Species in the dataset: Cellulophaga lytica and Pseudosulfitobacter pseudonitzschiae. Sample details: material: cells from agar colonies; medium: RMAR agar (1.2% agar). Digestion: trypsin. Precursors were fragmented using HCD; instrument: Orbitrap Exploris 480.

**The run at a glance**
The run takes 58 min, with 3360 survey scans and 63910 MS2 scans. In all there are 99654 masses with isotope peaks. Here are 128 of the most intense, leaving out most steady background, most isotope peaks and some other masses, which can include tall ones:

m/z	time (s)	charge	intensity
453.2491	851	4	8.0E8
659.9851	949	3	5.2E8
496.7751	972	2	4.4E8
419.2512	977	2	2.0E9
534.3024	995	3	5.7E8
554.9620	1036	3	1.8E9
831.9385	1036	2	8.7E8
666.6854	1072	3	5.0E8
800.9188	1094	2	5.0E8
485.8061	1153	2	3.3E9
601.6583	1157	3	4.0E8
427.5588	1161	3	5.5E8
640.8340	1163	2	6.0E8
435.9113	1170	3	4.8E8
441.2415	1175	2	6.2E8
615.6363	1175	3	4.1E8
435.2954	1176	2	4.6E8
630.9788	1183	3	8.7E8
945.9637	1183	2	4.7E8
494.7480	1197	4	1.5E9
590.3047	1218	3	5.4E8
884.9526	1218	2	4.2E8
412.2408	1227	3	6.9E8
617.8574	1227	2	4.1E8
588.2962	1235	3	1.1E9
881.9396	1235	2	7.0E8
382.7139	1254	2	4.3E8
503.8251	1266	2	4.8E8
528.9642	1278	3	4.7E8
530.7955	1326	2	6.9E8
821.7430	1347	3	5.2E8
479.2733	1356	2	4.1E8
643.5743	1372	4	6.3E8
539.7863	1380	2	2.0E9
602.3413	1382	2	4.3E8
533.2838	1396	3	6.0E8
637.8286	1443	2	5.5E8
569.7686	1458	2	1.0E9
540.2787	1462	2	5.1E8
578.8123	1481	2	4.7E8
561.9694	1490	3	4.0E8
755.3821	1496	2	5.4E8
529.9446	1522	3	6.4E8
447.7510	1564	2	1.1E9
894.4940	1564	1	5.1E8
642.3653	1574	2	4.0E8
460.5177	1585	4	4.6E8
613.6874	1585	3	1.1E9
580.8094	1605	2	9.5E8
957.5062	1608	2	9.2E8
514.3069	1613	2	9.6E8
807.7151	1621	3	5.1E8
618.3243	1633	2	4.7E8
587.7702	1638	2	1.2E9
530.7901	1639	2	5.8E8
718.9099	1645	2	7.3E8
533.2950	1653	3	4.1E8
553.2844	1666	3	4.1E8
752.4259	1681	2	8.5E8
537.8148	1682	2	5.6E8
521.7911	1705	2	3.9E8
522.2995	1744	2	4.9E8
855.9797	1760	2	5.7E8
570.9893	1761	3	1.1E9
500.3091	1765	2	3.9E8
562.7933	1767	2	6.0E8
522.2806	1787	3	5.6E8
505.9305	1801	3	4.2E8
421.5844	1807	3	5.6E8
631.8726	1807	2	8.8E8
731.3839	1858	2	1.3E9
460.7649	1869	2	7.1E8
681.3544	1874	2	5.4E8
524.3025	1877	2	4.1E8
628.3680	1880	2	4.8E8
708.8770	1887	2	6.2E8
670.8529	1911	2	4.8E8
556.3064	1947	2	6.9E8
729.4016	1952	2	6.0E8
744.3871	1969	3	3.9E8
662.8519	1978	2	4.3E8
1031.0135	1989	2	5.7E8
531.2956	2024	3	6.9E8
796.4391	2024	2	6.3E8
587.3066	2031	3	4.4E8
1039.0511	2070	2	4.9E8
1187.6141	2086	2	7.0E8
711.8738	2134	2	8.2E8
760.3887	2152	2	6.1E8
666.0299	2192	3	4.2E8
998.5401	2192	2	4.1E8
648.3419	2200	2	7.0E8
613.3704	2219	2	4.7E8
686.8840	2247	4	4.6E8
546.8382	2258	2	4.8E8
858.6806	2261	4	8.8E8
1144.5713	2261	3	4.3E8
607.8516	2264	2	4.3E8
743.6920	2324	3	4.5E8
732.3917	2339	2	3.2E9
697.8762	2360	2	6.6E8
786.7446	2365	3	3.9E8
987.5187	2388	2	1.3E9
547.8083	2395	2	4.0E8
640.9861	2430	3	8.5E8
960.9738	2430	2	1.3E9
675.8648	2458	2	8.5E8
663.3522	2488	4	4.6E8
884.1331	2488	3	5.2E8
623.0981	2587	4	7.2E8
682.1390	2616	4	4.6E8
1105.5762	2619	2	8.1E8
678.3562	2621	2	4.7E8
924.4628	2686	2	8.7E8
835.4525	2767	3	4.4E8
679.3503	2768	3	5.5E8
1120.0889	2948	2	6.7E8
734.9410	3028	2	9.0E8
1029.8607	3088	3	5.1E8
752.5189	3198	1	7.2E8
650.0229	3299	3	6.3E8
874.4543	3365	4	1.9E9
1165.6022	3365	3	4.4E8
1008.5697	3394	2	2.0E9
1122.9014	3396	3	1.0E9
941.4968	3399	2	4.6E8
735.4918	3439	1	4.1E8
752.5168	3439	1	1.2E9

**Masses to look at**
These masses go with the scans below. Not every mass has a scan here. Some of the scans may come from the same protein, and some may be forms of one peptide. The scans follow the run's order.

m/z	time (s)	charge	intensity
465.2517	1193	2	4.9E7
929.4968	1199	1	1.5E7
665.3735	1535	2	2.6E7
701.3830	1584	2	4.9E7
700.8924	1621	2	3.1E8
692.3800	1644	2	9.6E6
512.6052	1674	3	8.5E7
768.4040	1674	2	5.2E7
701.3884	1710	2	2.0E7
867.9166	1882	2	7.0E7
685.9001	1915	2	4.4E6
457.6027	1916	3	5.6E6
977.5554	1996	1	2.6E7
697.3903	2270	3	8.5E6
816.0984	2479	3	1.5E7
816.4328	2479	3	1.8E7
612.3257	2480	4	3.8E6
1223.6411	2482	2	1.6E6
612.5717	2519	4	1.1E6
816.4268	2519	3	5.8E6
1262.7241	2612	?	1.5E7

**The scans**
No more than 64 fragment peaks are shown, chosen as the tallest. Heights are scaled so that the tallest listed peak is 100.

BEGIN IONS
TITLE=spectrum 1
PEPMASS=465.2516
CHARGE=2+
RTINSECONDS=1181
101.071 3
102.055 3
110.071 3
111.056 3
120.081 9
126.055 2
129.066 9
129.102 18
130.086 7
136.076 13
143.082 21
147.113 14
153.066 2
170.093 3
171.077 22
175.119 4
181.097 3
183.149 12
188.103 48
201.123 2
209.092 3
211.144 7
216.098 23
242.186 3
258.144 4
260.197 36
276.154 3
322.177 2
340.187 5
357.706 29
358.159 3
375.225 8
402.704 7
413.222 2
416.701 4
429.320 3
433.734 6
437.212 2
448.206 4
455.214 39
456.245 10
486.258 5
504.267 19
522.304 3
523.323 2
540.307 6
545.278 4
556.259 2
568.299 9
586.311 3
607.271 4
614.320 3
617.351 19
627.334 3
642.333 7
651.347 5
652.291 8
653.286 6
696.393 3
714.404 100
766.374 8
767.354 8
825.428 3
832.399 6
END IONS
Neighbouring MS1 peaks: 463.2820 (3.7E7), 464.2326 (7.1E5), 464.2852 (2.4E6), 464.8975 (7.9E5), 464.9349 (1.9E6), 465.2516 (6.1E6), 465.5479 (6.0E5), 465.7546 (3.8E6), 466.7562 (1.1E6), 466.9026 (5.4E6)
Proposed sequence: NTPIEDLK
Reliability: 99%
Protein: Endothelin-converting enzyme 1 (Celly_1578, F0RA58)
What each peak is: 714.404 [y6], 188.103 [a2], 455.214 [internal PIED], 260.197 [y2], 357.706 [y6(2+)], 216.098 [b2], 617.351 [y5], 504.267 [y4], 129.102 [y1-18], 147.113 [y1], 183.149 [internal PI-28], 456.245 [p-18(2+)], 568.299 [internal PIEDL], 652.291 [b6-18], 375.225 [y3], 211.144 [internal PI], 130.086 [y1-17], 340.187 [internal PIE], 486.258 [y4-18], 696.393 [y6-18], 242.186 [y2-18], 102.055 [imm(E)], 358.159 [internal IED], 322.177 [internal PIE-18]

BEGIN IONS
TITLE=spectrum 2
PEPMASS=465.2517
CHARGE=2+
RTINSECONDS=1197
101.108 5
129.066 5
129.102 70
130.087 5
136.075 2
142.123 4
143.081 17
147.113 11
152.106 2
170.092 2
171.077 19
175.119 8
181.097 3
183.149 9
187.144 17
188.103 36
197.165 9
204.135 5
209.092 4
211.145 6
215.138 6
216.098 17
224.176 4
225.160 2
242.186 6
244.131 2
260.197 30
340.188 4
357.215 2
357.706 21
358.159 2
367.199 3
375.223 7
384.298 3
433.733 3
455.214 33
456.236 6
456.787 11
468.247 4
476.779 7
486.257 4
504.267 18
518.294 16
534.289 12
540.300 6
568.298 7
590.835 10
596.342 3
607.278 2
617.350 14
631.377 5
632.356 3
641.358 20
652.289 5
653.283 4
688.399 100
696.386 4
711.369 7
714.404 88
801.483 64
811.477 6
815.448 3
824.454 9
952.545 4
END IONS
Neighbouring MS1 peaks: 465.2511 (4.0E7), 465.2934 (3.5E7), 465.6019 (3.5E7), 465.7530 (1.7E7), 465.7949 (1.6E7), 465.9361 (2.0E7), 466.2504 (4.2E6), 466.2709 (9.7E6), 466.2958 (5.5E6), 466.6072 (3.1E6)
Same precursor as scan 1 and at about the same time. Recurring here: scan 1's b2, y1, y2, y3, y4, y5, y6 and y6(2+).
Proposed sequence: NTPIEDLK
Reliability: 99%
Protein: Endothelin-converting enzyme 1 (Celly_1578, F0RA58)
What each peak is: 714.404 [y6], 129.102 [y1-18], 188.103 [a2], 455.214 [internal PIED], 260.197 [y2], 357.706 [y6(2+)], 504.267 [y4], 216.098 [b2], 617.350 [y5], 147.113 [y1], 568.298 [internal PIEDL], 375.223 [y3], 242.186 [y2-18], 130.087 [y1-17], 101.108 [imm(K)], 652.289 [b6-18], 486.257 [y4-18], 340.188 [internal PIE], 653.283 [b6-17], 696.386 [y6-18], 815.448 [y7], 357.215 [y3-18], 358.159 [internal IED]
Probable second peptide in the scan: LTLDKLDKTYGK [z=3] - 204.135 [y2], 215.138 [b2], 367.199 [y3], 468.247 [y4], 596.342 [y5], 711.369 [y6], 824.454 [y7], 952.545 [y8]

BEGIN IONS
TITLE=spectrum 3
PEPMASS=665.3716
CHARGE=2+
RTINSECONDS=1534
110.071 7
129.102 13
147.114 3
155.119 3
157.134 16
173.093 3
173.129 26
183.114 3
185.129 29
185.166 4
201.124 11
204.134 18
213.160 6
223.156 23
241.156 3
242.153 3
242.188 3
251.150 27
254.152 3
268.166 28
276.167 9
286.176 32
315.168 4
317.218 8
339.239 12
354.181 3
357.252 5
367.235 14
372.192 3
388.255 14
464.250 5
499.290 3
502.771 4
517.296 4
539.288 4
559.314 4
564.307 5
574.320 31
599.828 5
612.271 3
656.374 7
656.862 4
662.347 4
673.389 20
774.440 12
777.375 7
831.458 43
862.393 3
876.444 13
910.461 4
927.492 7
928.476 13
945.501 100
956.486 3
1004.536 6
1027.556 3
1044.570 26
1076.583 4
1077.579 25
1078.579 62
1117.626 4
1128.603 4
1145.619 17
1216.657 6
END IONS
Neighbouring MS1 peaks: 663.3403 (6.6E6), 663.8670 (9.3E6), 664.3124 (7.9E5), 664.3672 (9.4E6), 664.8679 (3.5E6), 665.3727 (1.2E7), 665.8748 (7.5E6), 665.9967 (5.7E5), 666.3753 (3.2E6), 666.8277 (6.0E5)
Proposed sequence: LATVNGTVGEALGK
Reliability: 99%
Protein: Endothelin-converting enzyme 1 (Celly_1578, F0RA58)
What each peak is: 945.501 [y10], 831.458 [y9], 286.176 [b3], 574.320 [y6], 185.129 [b2], 268.166 [b3-18], 1044.570 [y11], 173.129 [internal TV-28], 673.389 [y7], 204.134 [y2], 1145.619 [y12], 157.134 [a2], 367.235 [b4-18], 388.255 [y4], 928.476 [y10-17], 129.102 [y1-18], 774.440 [y8], 201.124 [internal TV], 317.218 [y3], 927.492 [y10-18], 656.374 [p-18(2+)], 1216.657 [y13], 564.307 [y12-18(2+)], 464.250 [y10-18(2+)], 599.828 [y13-18(2+)], 539.288 [b6-17], 656.862 [p-17(2+)], 517.296 [y5], 315.168 [internal TVN], 242.153 [internal ALG], 183.114 [internal TV-18], 173.093 [internal AT], 499.290 [b5], 147.114 [y1]

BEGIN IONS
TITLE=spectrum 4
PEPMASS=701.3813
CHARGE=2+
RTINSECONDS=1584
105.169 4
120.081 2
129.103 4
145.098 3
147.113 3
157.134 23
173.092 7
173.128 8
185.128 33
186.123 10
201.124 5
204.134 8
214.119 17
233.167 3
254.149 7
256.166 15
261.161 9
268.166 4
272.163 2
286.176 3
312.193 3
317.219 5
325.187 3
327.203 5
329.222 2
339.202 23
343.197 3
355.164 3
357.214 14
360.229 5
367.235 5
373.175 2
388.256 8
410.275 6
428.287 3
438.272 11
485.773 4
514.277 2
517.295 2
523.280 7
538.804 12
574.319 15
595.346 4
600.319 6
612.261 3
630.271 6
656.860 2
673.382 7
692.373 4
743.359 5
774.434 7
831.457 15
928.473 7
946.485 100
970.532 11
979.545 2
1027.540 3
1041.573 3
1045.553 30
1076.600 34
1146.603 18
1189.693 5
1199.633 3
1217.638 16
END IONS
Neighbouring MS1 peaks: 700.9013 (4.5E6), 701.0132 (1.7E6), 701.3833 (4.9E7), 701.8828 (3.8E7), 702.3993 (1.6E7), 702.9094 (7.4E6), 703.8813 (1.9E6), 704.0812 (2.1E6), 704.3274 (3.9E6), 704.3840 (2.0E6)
Compared with scan 3, the neutral mass is about 72.02 Da heavier. Shared peaks include scan 3's y2, y3, y4, y5, y6, y7, y8 and y9. Moved by the same mass: scan 3's y12 to 1217.638 (y13 here).
Proposed sequence: ALATVN[Deamidated]GTVGEALGK
Reliability: 99%
Protein: Endothelin-converting enzyme 1 (Celly_1578, F0RA58)
What each peak is: 946.485 [y10], 185.128 [b2], 1045.553 [y11], 157.134 [a2], 339.202 [b4-18], 1146.603 [y12], 1217.638 [y13], 256.166 [b3], 831.457 [y9], 574.319 [y6], 357.214 [b4], 438.272 [b5-18], 186.123 [y2-18], 388.256 [y4], 173.128 [internal TV-28], 204.134 [y2], 928.473 [y10-18], 774.434 [y8], 673.382 [y7], 173.092 [internal AT], 523.280 [y11(2+)], 254.149 [internal ATV-18], 600.319 [y13-18(2+)], 317.219 [y3], 201.124 [internal TV], 268.166 [internal LAT-18], 129.103 [y1-18], 692.373 [p-18(2+)], 1027.540 [y11-18], 145.098 [internal AT-28], 1199.633 [y13-18], 147.113 [y1], 286.176 [internal LAT], 373.175 [internal TVN[Deamidated]G], 517.295 [y5], 656.860 [y14-18(2+)], 514.277 [y11-18(2+)], 272.163 [internal ATV]

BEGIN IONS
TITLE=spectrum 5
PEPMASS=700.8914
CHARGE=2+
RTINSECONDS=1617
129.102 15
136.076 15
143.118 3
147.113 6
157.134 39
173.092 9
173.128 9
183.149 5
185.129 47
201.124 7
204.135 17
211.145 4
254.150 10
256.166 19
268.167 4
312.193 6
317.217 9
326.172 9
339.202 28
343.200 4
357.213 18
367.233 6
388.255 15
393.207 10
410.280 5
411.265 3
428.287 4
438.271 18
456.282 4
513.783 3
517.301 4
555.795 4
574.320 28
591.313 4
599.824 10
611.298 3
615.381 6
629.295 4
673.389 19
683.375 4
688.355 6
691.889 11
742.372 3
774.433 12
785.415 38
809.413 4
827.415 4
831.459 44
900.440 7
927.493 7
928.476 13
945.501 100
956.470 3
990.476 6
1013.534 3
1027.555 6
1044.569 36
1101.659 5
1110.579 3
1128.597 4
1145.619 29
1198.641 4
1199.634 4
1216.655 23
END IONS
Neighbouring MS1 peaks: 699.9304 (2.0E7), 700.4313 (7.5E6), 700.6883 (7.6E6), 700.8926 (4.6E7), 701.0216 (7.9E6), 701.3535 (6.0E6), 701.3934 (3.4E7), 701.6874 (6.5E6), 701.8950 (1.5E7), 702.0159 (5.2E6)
Relative to scan 4, the neutral mass is about 0.98 Da lighter. Recurring here: scan 4's y2, y3, y4, y5, y6, y7, y8 and y9. Shifted by that mass: scan 4's y10 to 945.501, y11 to 1044.569, y12 to 1145.619, y13 to 1216.655.
Proposed sequence: ALATVNGTVGEALGK
Reliability: 99%
Protein: Endothelin-converting enzyme 1 (Celly_1578, F0RA58)
What each peak is: 945.501 [y10], 185.129 [b2], 831.459 [y9], 157.134 [a2], 1044.569 [y11], 1145.619 [y12], 574.320 [y6], 339.202 [b4-18], 1216.655 [y13], 673.389 [y7], 256.166 [b3], 357.213 [b4], 438.271 [b5-18], 204.135 [y2], 129.102 [y1-18], 388.255 [y4], 928.476 [y10-17], 774.433 [y8], 691.889 [p-18(2+)], 599.824 [y13-18(2+)], 317.217 [y3], 173.128 [internal TV-28], 173.092 [internal AT], 927.493 [y10-18], 201.124 [internal TV], 147.113 [y1], 1199.634 [y13-17], 1128.597 [y12-17], 456.282 [b5], 517.301 [y5], 428.287 [a5], 1198.641 [y13-18], 1013.534 [b11], 513.783 [y11-18(2+)]
Probable second peptide in the scan: EVMKNPGAYPIDPPTSLDR [z=3] - 591.313 [y5], 785.415 [y7], 900.440 [y8], 990.476 [b9], 1110.579 [y10]

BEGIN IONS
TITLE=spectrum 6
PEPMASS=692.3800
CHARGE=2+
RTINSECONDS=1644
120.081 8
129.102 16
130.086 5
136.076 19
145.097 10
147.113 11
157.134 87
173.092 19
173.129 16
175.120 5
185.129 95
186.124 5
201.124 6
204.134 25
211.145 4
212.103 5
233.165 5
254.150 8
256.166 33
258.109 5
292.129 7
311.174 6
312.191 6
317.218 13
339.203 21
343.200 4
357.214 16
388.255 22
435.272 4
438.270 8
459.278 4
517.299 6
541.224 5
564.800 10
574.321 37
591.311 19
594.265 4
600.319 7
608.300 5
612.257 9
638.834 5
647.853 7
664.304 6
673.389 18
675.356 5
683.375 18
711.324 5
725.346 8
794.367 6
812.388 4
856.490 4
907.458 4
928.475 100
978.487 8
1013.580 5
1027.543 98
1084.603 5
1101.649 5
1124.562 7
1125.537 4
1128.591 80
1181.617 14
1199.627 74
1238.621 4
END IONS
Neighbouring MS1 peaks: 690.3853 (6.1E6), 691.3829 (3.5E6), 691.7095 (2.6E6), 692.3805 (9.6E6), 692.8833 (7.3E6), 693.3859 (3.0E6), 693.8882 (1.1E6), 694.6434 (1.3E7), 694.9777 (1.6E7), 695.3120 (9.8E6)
Against scan 5, this peptide measures about 17.02 Da lighter. Shared peaks include that scan's b4, y1, y2, y3, y4, y5, y6 and y7. Shifted by that mass: that scan's y10 to 928.475, y11 to 1027.543, y12 to 1128.591, y13 to 1199.627.
Proposed sequence: ALATVN[Ammonia-loss]GTVGEALGK
Reliability: 70%
Lower-ranked matches: another sequence or form, probability 30%
Protein: Endothelin-converting enzyme 1 (Celly_1578, F0RA58), if the peptide is right
What each peak is: 928.475 [y10], 1027.543 [y11], 185.129 [b2], 157.134 [a2], 1128.591 [y12], 1199.627 [y13], 574.321 [y6], 256.166 [b3], 204.134 [y2], 388.255 [y4], 339.203 [b4-18], 591.311 [y13-18(2+)], 173.092 [internal AT], 683.375 [p-18(2+)], 673.389 [y7], 173.129 [internal TV-28], 129.102 [y1-18], 357.214 [b4], 1181.617 [y13-18], 317.218 [y3], 147.113 [y1], 145.097 [internal AT-28], 564.800 [y12(2+)], 438.270 [b5-18], 978.487 [b11-18], 647.853 [y14-18(2+)], 600.319 [y13(2+)], 201.124 [internal TV], 517.299 [y5], 130.086 [y1-17], 186.124 [y2-18], 258.109 [internal GEA]

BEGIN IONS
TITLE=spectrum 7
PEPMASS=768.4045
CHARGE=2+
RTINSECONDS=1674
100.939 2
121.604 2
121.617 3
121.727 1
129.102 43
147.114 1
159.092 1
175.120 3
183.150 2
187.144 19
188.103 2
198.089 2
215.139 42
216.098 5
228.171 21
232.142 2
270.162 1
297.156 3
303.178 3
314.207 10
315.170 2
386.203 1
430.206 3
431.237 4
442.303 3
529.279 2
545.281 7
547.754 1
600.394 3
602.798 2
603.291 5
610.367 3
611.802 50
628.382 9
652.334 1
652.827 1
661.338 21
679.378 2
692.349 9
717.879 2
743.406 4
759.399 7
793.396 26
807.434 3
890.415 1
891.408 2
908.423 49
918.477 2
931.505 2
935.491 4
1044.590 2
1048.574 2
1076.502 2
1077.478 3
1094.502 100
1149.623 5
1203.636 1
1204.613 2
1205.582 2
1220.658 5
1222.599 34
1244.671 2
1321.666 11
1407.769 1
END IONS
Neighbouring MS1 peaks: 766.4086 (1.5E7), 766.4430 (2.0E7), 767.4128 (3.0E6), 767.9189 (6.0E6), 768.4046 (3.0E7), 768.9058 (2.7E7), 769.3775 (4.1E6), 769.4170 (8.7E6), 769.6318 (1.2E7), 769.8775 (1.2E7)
Proposed sequence: TLVKWDTFNGAAGR
Reliability: 99%
Protein: Endothelin-converting enzyme 1 (Celly_1578, F0RA58)
What each peak is: 1094.502 [y10], 611.802 [y11(2+)], 908.423 [y9], 215.139 [b2], 1222.599 [y11], 793.396 [y8], 661.338 [y12(2+)], 228.171 [internal VK], 187.144 [a2], 1321.666 [y12], 314.207 [b3], 628.382 [b5], 692.349 [y7], 545.281 [y6], 759.399 [p-18(2+)], 603.291 [y11-17(2+)], 431.237 [y5], 743.406 [b6], 442.303 [b4], 610.367 [b5-18], 1077.478 [y10-17], 175.120 [y1], 430.206 [internal KWD], 303.178 [y3], 717.879 [y13(2+)], 602.798 [y11-18(2+)], 232.142 [y2], 1205.582 [y11-17], 529.279 [internal VKWD], 652.334 [y12-18(2+)], 159.092 [imm(W)], 547.754 [y10(2+)], 890.415 [y9-18]

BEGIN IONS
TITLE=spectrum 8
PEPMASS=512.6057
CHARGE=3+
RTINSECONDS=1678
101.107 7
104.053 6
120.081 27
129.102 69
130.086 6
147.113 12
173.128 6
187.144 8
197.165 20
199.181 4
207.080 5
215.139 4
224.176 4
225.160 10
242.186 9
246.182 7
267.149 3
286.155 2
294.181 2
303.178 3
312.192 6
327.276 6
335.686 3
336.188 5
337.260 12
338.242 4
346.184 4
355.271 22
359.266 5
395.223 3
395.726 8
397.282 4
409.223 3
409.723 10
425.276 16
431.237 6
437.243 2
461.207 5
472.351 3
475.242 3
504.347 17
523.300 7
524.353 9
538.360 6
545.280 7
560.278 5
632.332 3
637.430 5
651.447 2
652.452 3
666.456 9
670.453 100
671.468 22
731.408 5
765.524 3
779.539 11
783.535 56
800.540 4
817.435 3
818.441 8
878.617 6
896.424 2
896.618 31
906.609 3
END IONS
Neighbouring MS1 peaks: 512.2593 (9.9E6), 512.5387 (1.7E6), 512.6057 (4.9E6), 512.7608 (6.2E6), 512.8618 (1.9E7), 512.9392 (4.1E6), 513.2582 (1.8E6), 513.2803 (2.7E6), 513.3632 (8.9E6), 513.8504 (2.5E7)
The same neutral mass as scan 7, in a different charge state and at about the same time. Recurring here: that scan's b2, y3, y5 and y6.
Proposed sequence: TLVKWDTFNGAAGR
Reliability: 90%
Protein: Endothelin-converting enzyme 1 (Celly_1578, F0RA58)
What each peak is: 120.081 [imm(F)], 425.276 [b4-17], 187.144 [a2], 101.107 [imm(K)], 545.280 [y6], 431.237 [y5], 215.139 [b2], 303.178 [y3], 286.155 [y3-17]
Probable second peptide in the scan: KLIPTLLVK [z=2] - 147.113 [y1], 242.186 [b2], 246.182 [y2], 355.271 [b3], 359.266 [y3], 472.351 [y4], 666.456 [b6], 670.453 [y6], 779.539 [b7], 783.535 [y7], 896.618 [y8]

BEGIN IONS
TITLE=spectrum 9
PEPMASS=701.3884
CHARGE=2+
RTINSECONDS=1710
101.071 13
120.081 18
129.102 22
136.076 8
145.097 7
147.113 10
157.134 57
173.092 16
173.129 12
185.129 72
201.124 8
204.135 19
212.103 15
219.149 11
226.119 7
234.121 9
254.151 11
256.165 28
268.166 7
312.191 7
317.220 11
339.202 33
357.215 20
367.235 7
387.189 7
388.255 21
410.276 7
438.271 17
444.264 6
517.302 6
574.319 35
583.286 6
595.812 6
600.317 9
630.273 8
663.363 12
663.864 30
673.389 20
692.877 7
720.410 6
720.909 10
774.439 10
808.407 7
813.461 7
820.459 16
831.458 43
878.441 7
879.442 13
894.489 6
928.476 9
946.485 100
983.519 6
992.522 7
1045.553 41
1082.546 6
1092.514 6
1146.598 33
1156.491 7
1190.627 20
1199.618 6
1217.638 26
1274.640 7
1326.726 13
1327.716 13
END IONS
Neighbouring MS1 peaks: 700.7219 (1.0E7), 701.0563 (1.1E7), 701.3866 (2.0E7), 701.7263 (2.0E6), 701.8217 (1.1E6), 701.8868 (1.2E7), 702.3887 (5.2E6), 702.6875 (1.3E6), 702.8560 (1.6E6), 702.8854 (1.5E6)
Same precursor as scan 4, but 2 min later. The peaks in common include scan 4's y6, y7, y8, y9, y10, y11, y12 and y13.
Proposed sequence: ALATVN[Deamidated]GTVGEALGK
Reliability: 90%
Protein: Endothelin-converting enzyme 1 (Celly_1578, F0RA58)
What each peak is: 946.485 [y10], 185.129 [b2], 157.134 [a2], 831.458 [y9], 1045.553 [y11], 574.319 [y6], 1146.598 [y12], 339.202 [b4-18], 256.165 [b3], 1217.638 [y13], 129.102 [y1-18], 388.255 [y4], 357.215 [b4], 673.389 [y7], 204.135 [y2], 438.271 [b5-18], 173.092 [internal AT], 173.129 [internal TV-28], 317.220 [y3], 147.113 [y1], 774.439 [y8], 928.476 [y10-18], 600.317 [y13-18(2+)], 201.124 [internal TV], 692.877 [p-17(2+)], 387.189 [internal ATVN[Deamidated]], 145.097 [internal AT-28], 517.302 [y5], 1199.618 [y13-18]

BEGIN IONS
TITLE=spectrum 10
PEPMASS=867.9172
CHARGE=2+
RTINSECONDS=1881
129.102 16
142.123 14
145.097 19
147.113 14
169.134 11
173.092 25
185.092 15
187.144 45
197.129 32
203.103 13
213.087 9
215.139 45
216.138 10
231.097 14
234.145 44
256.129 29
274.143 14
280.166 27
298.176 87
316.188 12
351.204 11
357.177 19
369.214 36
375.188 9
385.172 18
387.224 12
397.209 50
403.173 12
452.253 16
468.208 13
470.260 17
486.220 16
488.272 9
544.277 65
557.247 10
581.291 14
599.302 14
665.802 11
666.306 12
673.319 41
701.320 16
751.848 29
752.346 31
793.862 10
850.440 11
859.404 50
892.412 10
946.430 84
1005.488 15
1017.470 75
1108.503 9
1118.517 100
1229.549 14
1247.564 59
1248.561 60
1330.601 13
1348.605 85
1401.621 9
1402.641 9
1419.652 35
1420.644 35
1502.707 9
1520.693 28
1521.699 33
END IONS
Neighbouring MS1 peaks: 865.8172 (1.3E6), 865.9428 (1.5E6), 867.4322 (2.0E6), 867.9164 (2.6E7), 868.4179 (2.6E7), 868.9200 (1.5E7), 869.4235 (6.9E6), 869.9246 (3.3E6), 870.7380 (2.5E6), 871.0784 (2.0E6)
Proposed sequence: LTTATETASWEFYSK
Reliability: 99%
Protein: Endothelin-converting enzyme 1 (Celly_1578, F0RA58)
What each peak is: 1118.517 [y9], 298.176 [b3-18], 1348.605 [y11], 946.430 [y7], 1017.470 [y8], 544.277 [y4], 1248.561 [y10+i], 1247.564 [y10], 859.404 [y6], 397.209 [y3], 215.139 [b2], 187.144 [a2], 234.145 [y2], 673.319 [y5], 369.214 [b4-18], 1420.644 [y12+i], 1419.652 [y12], 1521.699 [y13+i], 197.129 [b2-18], 752.346 [y13-18(2+)+i], 751.848 [y13-18(2+)], 1520.693 [y13], 173.092 [internal TA], 145.097 [internal TA-28], 470.260 [b5-18], 129.102 [y1-18], 701.320 [y12-18(2+)], 185.092 [internal TT-18], 231.097 [internal TE], 147.113 [y1], 599.302 [b6-18], 1229.549 [y10-18], 203.103 [internal TT], 1330.601 [y11-18], 316.188 [b3], 666.306 [y11-18(2+)+i], 387.224 [b4], 665.802 [y11-18(2+)], 213.087 [internal TE-18], 488.272 [b5], 375.188 [internal TTAT]

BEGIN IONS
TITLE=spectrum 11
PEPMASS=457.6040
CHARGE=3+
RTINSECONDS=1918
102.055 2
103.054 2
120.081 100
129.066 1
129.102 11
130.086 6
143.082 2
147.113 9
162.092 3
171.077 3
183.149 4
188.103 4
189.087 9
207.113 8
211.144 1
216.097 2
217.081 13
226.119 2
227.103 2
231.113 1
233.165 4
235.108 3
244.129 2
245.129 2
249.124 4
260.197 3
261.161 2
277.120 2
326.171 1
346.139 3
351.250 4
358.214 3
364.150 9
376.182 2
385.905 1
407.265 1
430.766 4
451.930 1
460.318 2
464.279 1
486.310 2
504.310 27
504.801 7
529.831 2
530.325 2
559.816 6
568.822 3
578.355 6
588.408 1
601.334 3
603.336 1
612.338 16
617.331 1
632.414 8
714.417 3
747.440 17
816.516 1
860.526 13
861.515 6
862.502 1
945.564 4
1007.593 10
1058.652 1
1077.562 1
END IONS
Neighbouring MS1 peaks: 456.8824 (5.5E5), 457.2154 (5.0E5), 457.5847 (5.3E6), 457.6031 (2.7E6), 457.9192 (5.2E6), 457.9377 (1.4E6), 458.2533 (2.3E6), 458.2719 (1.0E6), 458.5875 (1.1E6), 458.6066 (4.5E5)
Relative to scan 2, this peptide measures about 441.30 Da heavier. Shared peaks include that scan's b2 and y1. Moved by the same mass, divided by the ion's charge: that scan's y3 to 816.516 (y7 here), y4 to 945.564 (y8 here), y5 to 1058.652 (y9 here), y6(2+) to 578.355 (y10(2+) here).
Proposed sequence: NTPIEDLKTLVK
Reliability: 90%
Protein: Endothelin-converting enzyme 1 (Celly_1578, F0RA58)
What each peak is: 129.102 [y1-18], 147.113 [y1], 578.355 [y10(2+)], 130.086 [y1-17], 188.103 [a2], 945.564 [y8], 351.250 [y6(2+)], 216.097 [b2], 529.831 [y9(2+)], 102.055 [imm(E)], 460.318 [y4], 451.930 [p-17(3+)], 816.516 [y7], 385.905 [y10(3+)], 588.408 [y5], 1058.652 [y9], 464.279 [y8-18(2+)]
Probable second peptide in the scan: FSEFLDKPFLK [z=3] - 235.108 [b2], 260.197 [y2], 364.150 [b3], 407.265 [y3], 632.414 [y5], 747.440 [y6], 860.526 [y7], 1007.593 [y8]

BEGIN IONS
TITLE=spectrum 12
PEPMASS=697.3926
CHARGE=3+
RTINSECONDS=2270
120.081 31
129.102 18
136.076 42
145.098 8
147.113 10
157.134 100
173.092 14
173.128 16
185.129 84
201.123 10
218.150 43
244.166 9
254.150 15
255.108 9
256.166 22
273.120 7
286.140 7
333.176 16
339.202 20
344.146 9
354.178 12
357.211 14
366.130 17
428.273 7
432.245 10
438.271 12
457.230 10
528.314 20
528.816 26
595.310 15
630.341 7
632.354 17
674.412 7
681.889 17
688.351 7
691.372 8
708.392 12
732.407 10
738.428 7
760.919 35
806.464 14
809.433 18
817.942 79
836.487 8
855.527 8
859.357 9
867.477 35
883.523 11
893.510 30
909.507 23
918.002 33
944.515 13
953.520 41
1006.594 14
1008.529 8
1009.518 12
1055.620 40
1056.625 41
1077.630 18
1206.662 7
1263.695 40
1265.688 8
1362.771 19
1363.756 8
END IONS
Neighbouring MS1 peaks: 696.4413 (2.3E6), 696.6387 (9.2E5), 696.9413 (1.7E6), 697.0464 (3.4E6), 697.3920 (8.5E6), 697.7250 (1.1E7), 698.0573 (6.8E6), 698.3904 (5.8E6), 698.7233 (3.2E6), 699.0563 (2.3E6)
Relative to scan 5, this peptide measures about 689.39 Da heavier. Shared peaks include scan 5's b2, b3, b4 and y1. Shifted by that mass: that scan's y2 to 893.510 (y8 here), y3 to 1006.594 (y9 here), y4 to 1077.630 (y10 here), y6 to 1263.695 (y12 here), y7 to 1362.771 (y13 here).
Proposed sequence: ALATVNGTVGEALGKLYVDAK
Reliability: 99%
Protein: Endothelin-converting enzyme 1 (Celly_1578, F0RA58)
What each peak is: 157.134 [a2], 185.129 [b2], 817.942 [y16(2+)], 218.150 [y2], 136.076 [imm(Y)], 953.520 [y19(2+)], 1263.695 [y12], 867.477 [y17(2+)], 760.919 [y15(2+)], 918.002 [y18(2+)], 893.510 [y8], 256.166 [b3], 339.202 [b4-18], 1362.771 [y13], 129.102 [y1-18], 809.433 [y16-17(2+)], 1077.630 [y10], 681.889 [y13(2+)], 632.354 [y12(2+)], 333.176 [y3], 595.310 [y5], 173.092 [internal AT], 357.211 [b4], 1006.594 [y9], 944.515 [y19-18(2+)], 438.271 [b5-18], 708.392 [y6], 201.123 [y2-17], 147.113 [y1], 732.407 [y14(2+)], 432.245 [y4], 255.108 [internal NGT-18], 836.487 [y7], 145.098 [internal AT-28], 1206.662 [y11], 273.120 [internal NGT], 286.140 [internal VGE]

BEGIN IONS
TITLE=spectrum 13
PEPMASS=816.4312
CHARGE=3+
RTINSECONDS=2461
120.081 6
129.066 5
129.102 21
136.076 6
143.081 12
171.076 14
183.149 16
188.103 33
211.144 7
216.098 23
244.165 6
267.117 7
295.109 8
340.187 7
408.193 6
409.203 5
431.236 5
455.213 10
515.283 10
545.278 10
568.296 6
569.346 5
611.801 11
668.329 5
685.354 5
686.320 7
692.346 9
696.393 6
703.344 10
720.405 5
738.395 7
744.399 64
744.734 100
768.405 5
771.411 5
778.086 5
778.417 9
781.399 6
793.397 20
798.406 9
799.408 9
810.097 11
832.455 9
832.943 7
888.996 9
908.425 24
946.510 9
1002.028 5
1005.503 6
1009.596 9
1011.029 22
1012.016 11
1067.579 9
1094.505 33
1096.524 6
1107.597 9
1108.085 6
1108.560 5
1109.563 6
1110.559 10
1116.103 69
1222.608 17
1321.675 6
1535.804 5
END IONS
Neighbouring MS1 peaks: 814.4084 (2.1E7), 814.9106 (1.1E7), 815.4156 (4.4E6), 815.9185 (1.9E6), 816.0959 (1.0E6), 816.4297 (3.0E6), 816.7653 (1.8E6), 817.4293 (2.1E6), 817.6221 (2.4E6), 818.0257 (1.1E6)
Proposed sequence: NTPIEDLKTLVKWDTFNGAAGR via the M+1 peak
Reliability: 99%
Protein: Endothelin-converting enzyme 1 (Celly_1578, F0RA58)
What each peak is: 744.734 [y20(3+)+i], 1116.103 [y20(2+)], 744.399 [y20(3+)], 1094.505 [y10], 188.103 [a2], 908.425 [y9], 216.098 [b2], 1011.029 [y18(2+)], 793.397 [y8], 1222.608 [y11], 183.149 [internal PI-28], 143.081 [internal AA], 810.097 [p-18(3+)], 611.801 [y11(2+)], 455.213 [internal PIED], 545.278 [y6], 1067.579 [y19(2+)], 832.455 [y15(2+)], 888.996 [y16(2+)], 946.510 [y17(2+)], 778.417 [y21(3+)+i], 692.346 [y7], 1107.597 [b10-18], 211.144 [internal PI], 340.187 [internal PIE], 1321.675 [y12], 696.393 [internal PIEDLK], 1108.085 [b20(2+)], 568.296 [internal PIEDL], 120.081 [imm(F)], 778.086 [y21(3+)], 768.405 [y14(2+)], 409.203 [b4-17], 129.066 [internal GA], 1002.028 [y18-18(2+)], 431.236 [y5], 1535.804 [y14]

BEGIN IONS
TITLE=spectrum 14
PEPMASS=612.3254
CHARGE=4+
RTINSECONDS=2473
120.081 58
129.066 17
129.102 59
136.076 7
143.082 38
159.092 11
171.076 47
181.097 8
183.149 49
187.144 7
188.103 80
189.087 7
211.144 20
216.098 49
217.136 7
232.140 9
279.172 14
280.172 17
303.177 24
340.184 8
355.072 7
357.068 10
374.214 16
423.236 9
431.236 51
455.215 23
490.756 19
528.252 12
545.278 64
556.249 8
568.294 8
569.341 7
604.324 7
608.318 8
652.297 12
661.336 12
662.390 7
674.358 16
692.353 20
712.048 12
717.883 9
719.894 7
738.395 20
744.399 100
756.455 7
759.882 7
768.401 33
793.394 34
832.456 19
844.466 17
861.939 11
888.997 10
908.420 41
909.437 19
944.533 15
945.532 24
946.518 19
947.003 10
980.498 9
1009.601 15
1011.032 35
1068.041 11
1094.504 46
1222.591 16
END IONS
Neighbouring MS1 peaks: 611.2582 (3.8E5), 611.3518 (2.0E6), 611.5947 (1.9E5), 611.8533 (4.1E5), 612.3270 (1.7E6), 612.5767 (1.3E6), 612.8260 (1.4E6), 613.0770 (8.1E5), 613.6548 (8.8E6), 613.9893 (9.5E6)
Compared with scan 8, this peptide measures about 910.48 Da heavier. Shared peaks include scan 8's y3, y5 and y6.
Proposed sequence: NTPIEDLKTLVKWDTFNGAAGR
Reliability: 99%
Protein: Endothelin-converting enzyme 1 (Celly_1578, F0RA58)
What each peak is: 744.399 [y20(3+)], 188.103 [a2], 545.278 [y6], 120.081 [imm(F)], 431.236 [y5], 216.098 [b2], 183.149 [internal PI-28], 1094.504 [y10], 908.420 [y9], 143.082 [internal AA], 1011.032 [y18(2+)], 793.394 [y8], 768.401 [y14(2+)], 303.177 [y3], 455.215 [internal PIED], 692.353 [y7], 211.144 [internal PI], 832.456 [y15(2+)], 129.066 [internal GA], 374.214 [y4], 674.358 [y18(3+)], 1222.591 [y11], 652.297 [b6-18], 661.336 [y12(2+)], 528.252 [y6-17], 712.048 [y19(3+)], 159.092 [imm(W)], 888.997 [y16(2+)], 717.883 [y13(2+)], 232.140 [y2], 568.294 [internal PIEDL], 340.184 [internal PIE], 759.882 [y14-17(2+)], 604.324 [b11-17(2+)]

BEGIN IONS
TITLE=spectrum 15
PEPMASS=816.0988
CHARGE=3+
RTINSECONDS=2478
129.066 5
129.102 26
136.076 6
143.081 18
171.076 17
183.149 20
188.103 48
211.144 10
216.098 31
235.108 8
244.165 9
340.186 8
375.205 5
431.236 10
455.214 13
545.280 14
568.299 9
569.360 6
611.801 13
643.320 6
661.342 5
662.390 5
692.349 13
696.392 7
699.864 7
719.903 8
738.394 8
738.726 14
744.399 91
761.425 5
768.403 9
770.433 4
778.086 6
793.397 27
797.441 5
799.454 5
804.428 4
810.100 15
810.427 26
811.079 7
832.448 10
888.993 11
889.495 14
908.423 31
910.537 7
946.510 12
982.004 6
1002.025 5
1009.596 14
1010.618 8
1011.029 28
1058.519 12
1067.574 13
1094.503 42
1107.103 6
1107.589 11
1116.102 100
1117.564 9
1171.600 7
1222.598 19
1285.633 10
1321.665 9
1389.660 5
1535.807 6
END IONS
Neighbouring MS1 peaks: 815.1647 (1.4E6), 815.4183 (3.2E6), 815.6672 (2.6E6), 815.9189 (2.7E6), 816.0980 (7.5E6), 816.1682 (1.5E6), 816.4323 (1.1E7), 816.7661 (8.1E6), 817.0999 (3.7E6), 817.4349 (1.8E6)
Same neutral mass as scan 14, at another charge and at about the same time. The peaks in common include that scan's y10, y11, y12(2+), y14(2+), y15(2+), y16(2+), y18(2+) and y20(3+).
Proposed sequence: NTPIEDLKTLVKWDTFNGAAGR
Reliability: 99%
Protein: Endothelin-converting enzyme 1 (Celly_1578, F0RA58)
What each peak is: 1116.102 [y20(2+)], 744.399 [y20(3+)], 188.103 [a2], 1094.503 [y10], 908.423 [y9], 216.098 [b2], 1011.029 [y18(2+)], 793.397 [y8], 810.427 [p-17(3+)], 183.149 [internal PI-28], 1222.598 [y11], 143.081 [internal AA], 810.100 [p-18(3+)], 545.280 [y6], 889.495 [y16(2+)+i], 455.214 [internal PIED], 692.349 [y7], 611.801 [y11(2+)], 1067.574 [y19(2+)], 946.510 [y17(2+)], 888.993 [y16(2+)], 431.236 [y5], 832.448 [y15(2+)], 211.144 [internal PI], 768.403 [y14(2+)], 1321.665 [y12], 568.299 [internal PIEDL], 340.186 [internal PIE], 696.392 [internal PIEDLK], 1535.807 [y14], 778.086 [y21(3+)], 129.066 [internal GA], 1002.025 [y18-18(2+)], 661.342 [y12(2+)], 761.425 [b13-17(2+)]

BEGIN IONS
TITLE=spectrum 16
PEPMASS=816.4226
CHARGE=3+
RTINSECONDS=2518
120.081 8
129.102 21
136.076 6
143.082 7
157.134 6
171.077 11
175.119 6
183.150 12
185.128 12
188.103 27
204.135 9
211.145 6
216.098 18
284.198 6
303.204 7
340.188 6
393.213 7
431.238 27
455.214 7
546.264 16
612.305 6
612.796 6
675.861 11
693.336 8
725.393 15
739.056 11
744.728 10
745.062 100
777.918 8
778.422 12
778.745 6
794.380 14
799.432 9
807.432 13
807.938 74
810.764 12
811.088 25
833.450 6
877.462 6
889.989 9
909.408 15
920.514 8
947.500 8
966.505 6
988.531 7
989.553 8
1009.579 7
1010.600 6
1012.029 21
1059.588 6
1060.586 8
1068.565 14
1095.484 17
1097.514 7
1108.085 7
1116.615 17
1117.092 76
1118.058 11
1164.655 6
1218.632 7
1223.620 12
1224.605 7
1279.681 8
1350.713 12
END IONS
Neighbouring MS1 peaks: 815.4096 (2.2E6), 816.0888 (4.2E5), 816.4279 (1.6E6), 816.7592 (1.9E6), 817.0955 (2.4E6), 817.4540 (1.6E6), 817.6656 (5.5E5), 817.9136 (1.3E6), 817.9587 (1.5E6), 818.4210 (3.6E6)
Relative to scan 15, the neutral mass is about 0.97 Da heavier. Recurring here: that scan's b2 and y5. Shifted by that mass: scan 15's y6 to 546.264, y7 to 693.336, y8 to 794.380, y9 to 909.408, y10 to 1095.484.
Proposed sequence: NTPIEDLKTLVKWDTFN[Deamidated]GAAGR
Reliability: 90%
Protein: Endothelin-converting enzyme 1 (Celly_1578, F0RA58)
What each peak is: 431.238 [y5], 188.103 [a2], 216.098 [b2], 1095.484 [y10], 546.264 [y6], 909.408 [y9], 794.380 [y8], 744.728 [y20(3+)], 120.081 [imm(F)], 693.336 [y7], 455.214 [internal PIED], 1108.085 [y20-17(2+)], 175.119 [y1], 340.188 [internal PIE]

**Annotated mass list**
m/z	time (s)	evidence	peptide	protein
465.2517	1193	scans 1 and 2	NTPIEDLK	Endothelin-converting enzyme 1 (F0RA58)
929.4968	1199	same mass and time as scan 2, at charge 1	NTPIEDLK	Endothelin-converting enzyme 1 (F0RA58)
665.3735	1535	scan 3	LATVNGTVGEALGK	Endothelin-converting enzyme 1 (F0RA58)
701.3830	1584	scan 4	ALATVN[Deamidated]GTVGEALGK	Endothelin-converting enzyme 1 (F0RA58)
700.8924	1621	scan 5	ALATVNGTVGEALGK	Endothelin-converting enzyme 1 (F0RA58)
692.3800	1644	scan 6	ALATVN[Ammonia-loss]GTVGEALGK (uncertain)	Endothelin-converting enzyme 1 (F0RA58), if the peptide is right
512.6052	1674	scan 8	TLVKWDTFNGAAGR	Endothelin-converting enzyme 1 (F0RA58)
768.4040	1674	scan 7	TLVKWDTFNGAAGR	Endothelin-converting enzyme 1 (F0RA58)
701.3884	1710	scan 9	ALATVN[Deamidated]GTVGEALGK	Endothelin-converting enzyme 1 (F0RA58)
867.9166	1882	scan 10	LTTATETASWEFYSK	Endothelin-converting enzyme 1 (F0RA58)
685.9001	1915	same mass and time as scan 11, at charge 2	NTPIEDLKTLVK	Endothelin-converting enzyme 1 (F0RA58)
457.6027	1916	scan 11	NTPIEDLKTLVK	Endothelin-converting enzyme 1 (F0RA58)
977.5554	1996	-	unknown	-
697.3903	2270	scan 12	ALATVNGTVGEALGKLYVDAK	Endothelin-converting enzyme 1 (F0RA58)
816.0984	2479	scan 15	NTPIEDLKTLVKWDTFNGAAGR	Endothelin-converting enzyme 1 (F0RA58)
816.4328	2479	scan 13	NTPIEDLKTLVKWDTFNGAAGR via the M+1 peak	Endothelin-converting enzyme 1 (F0RA58)
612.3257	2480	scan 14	NTPIEDLKTLVKWDTFNGAAGR	Endothelin-converting enzyme 1 (F0RA58)
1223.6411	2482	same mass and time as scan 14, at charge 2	NTPIEDLKTLVKWDTFNGAAGR	Endothelin-converting enzyme 1 (F0RA58)
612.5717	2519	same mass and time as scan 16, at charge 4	NTPIEDLKTLVKWDTFN[Deamidated]GAAGR	Endothelin-converting enzyme 1 (F0RA58)
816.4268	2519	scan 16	NTPIEDLKTLVKWDTFN[Deamidated]GAAGR	Endothelin-converting enzyme 1 (F0RA58)
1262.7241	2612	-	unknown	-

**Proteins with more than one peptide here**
- Scans 1, 2, 3, 4, 5, 7, 8, 9, 10, 11, 12, 13, 14, 15 and 16: 8 peptides of Endothelin-converting enzyme 1 (Celly_1578, F0RA58). These scans cover residues 313-349 and 364-384 of its 694 residues. Scan 6 may belong here too.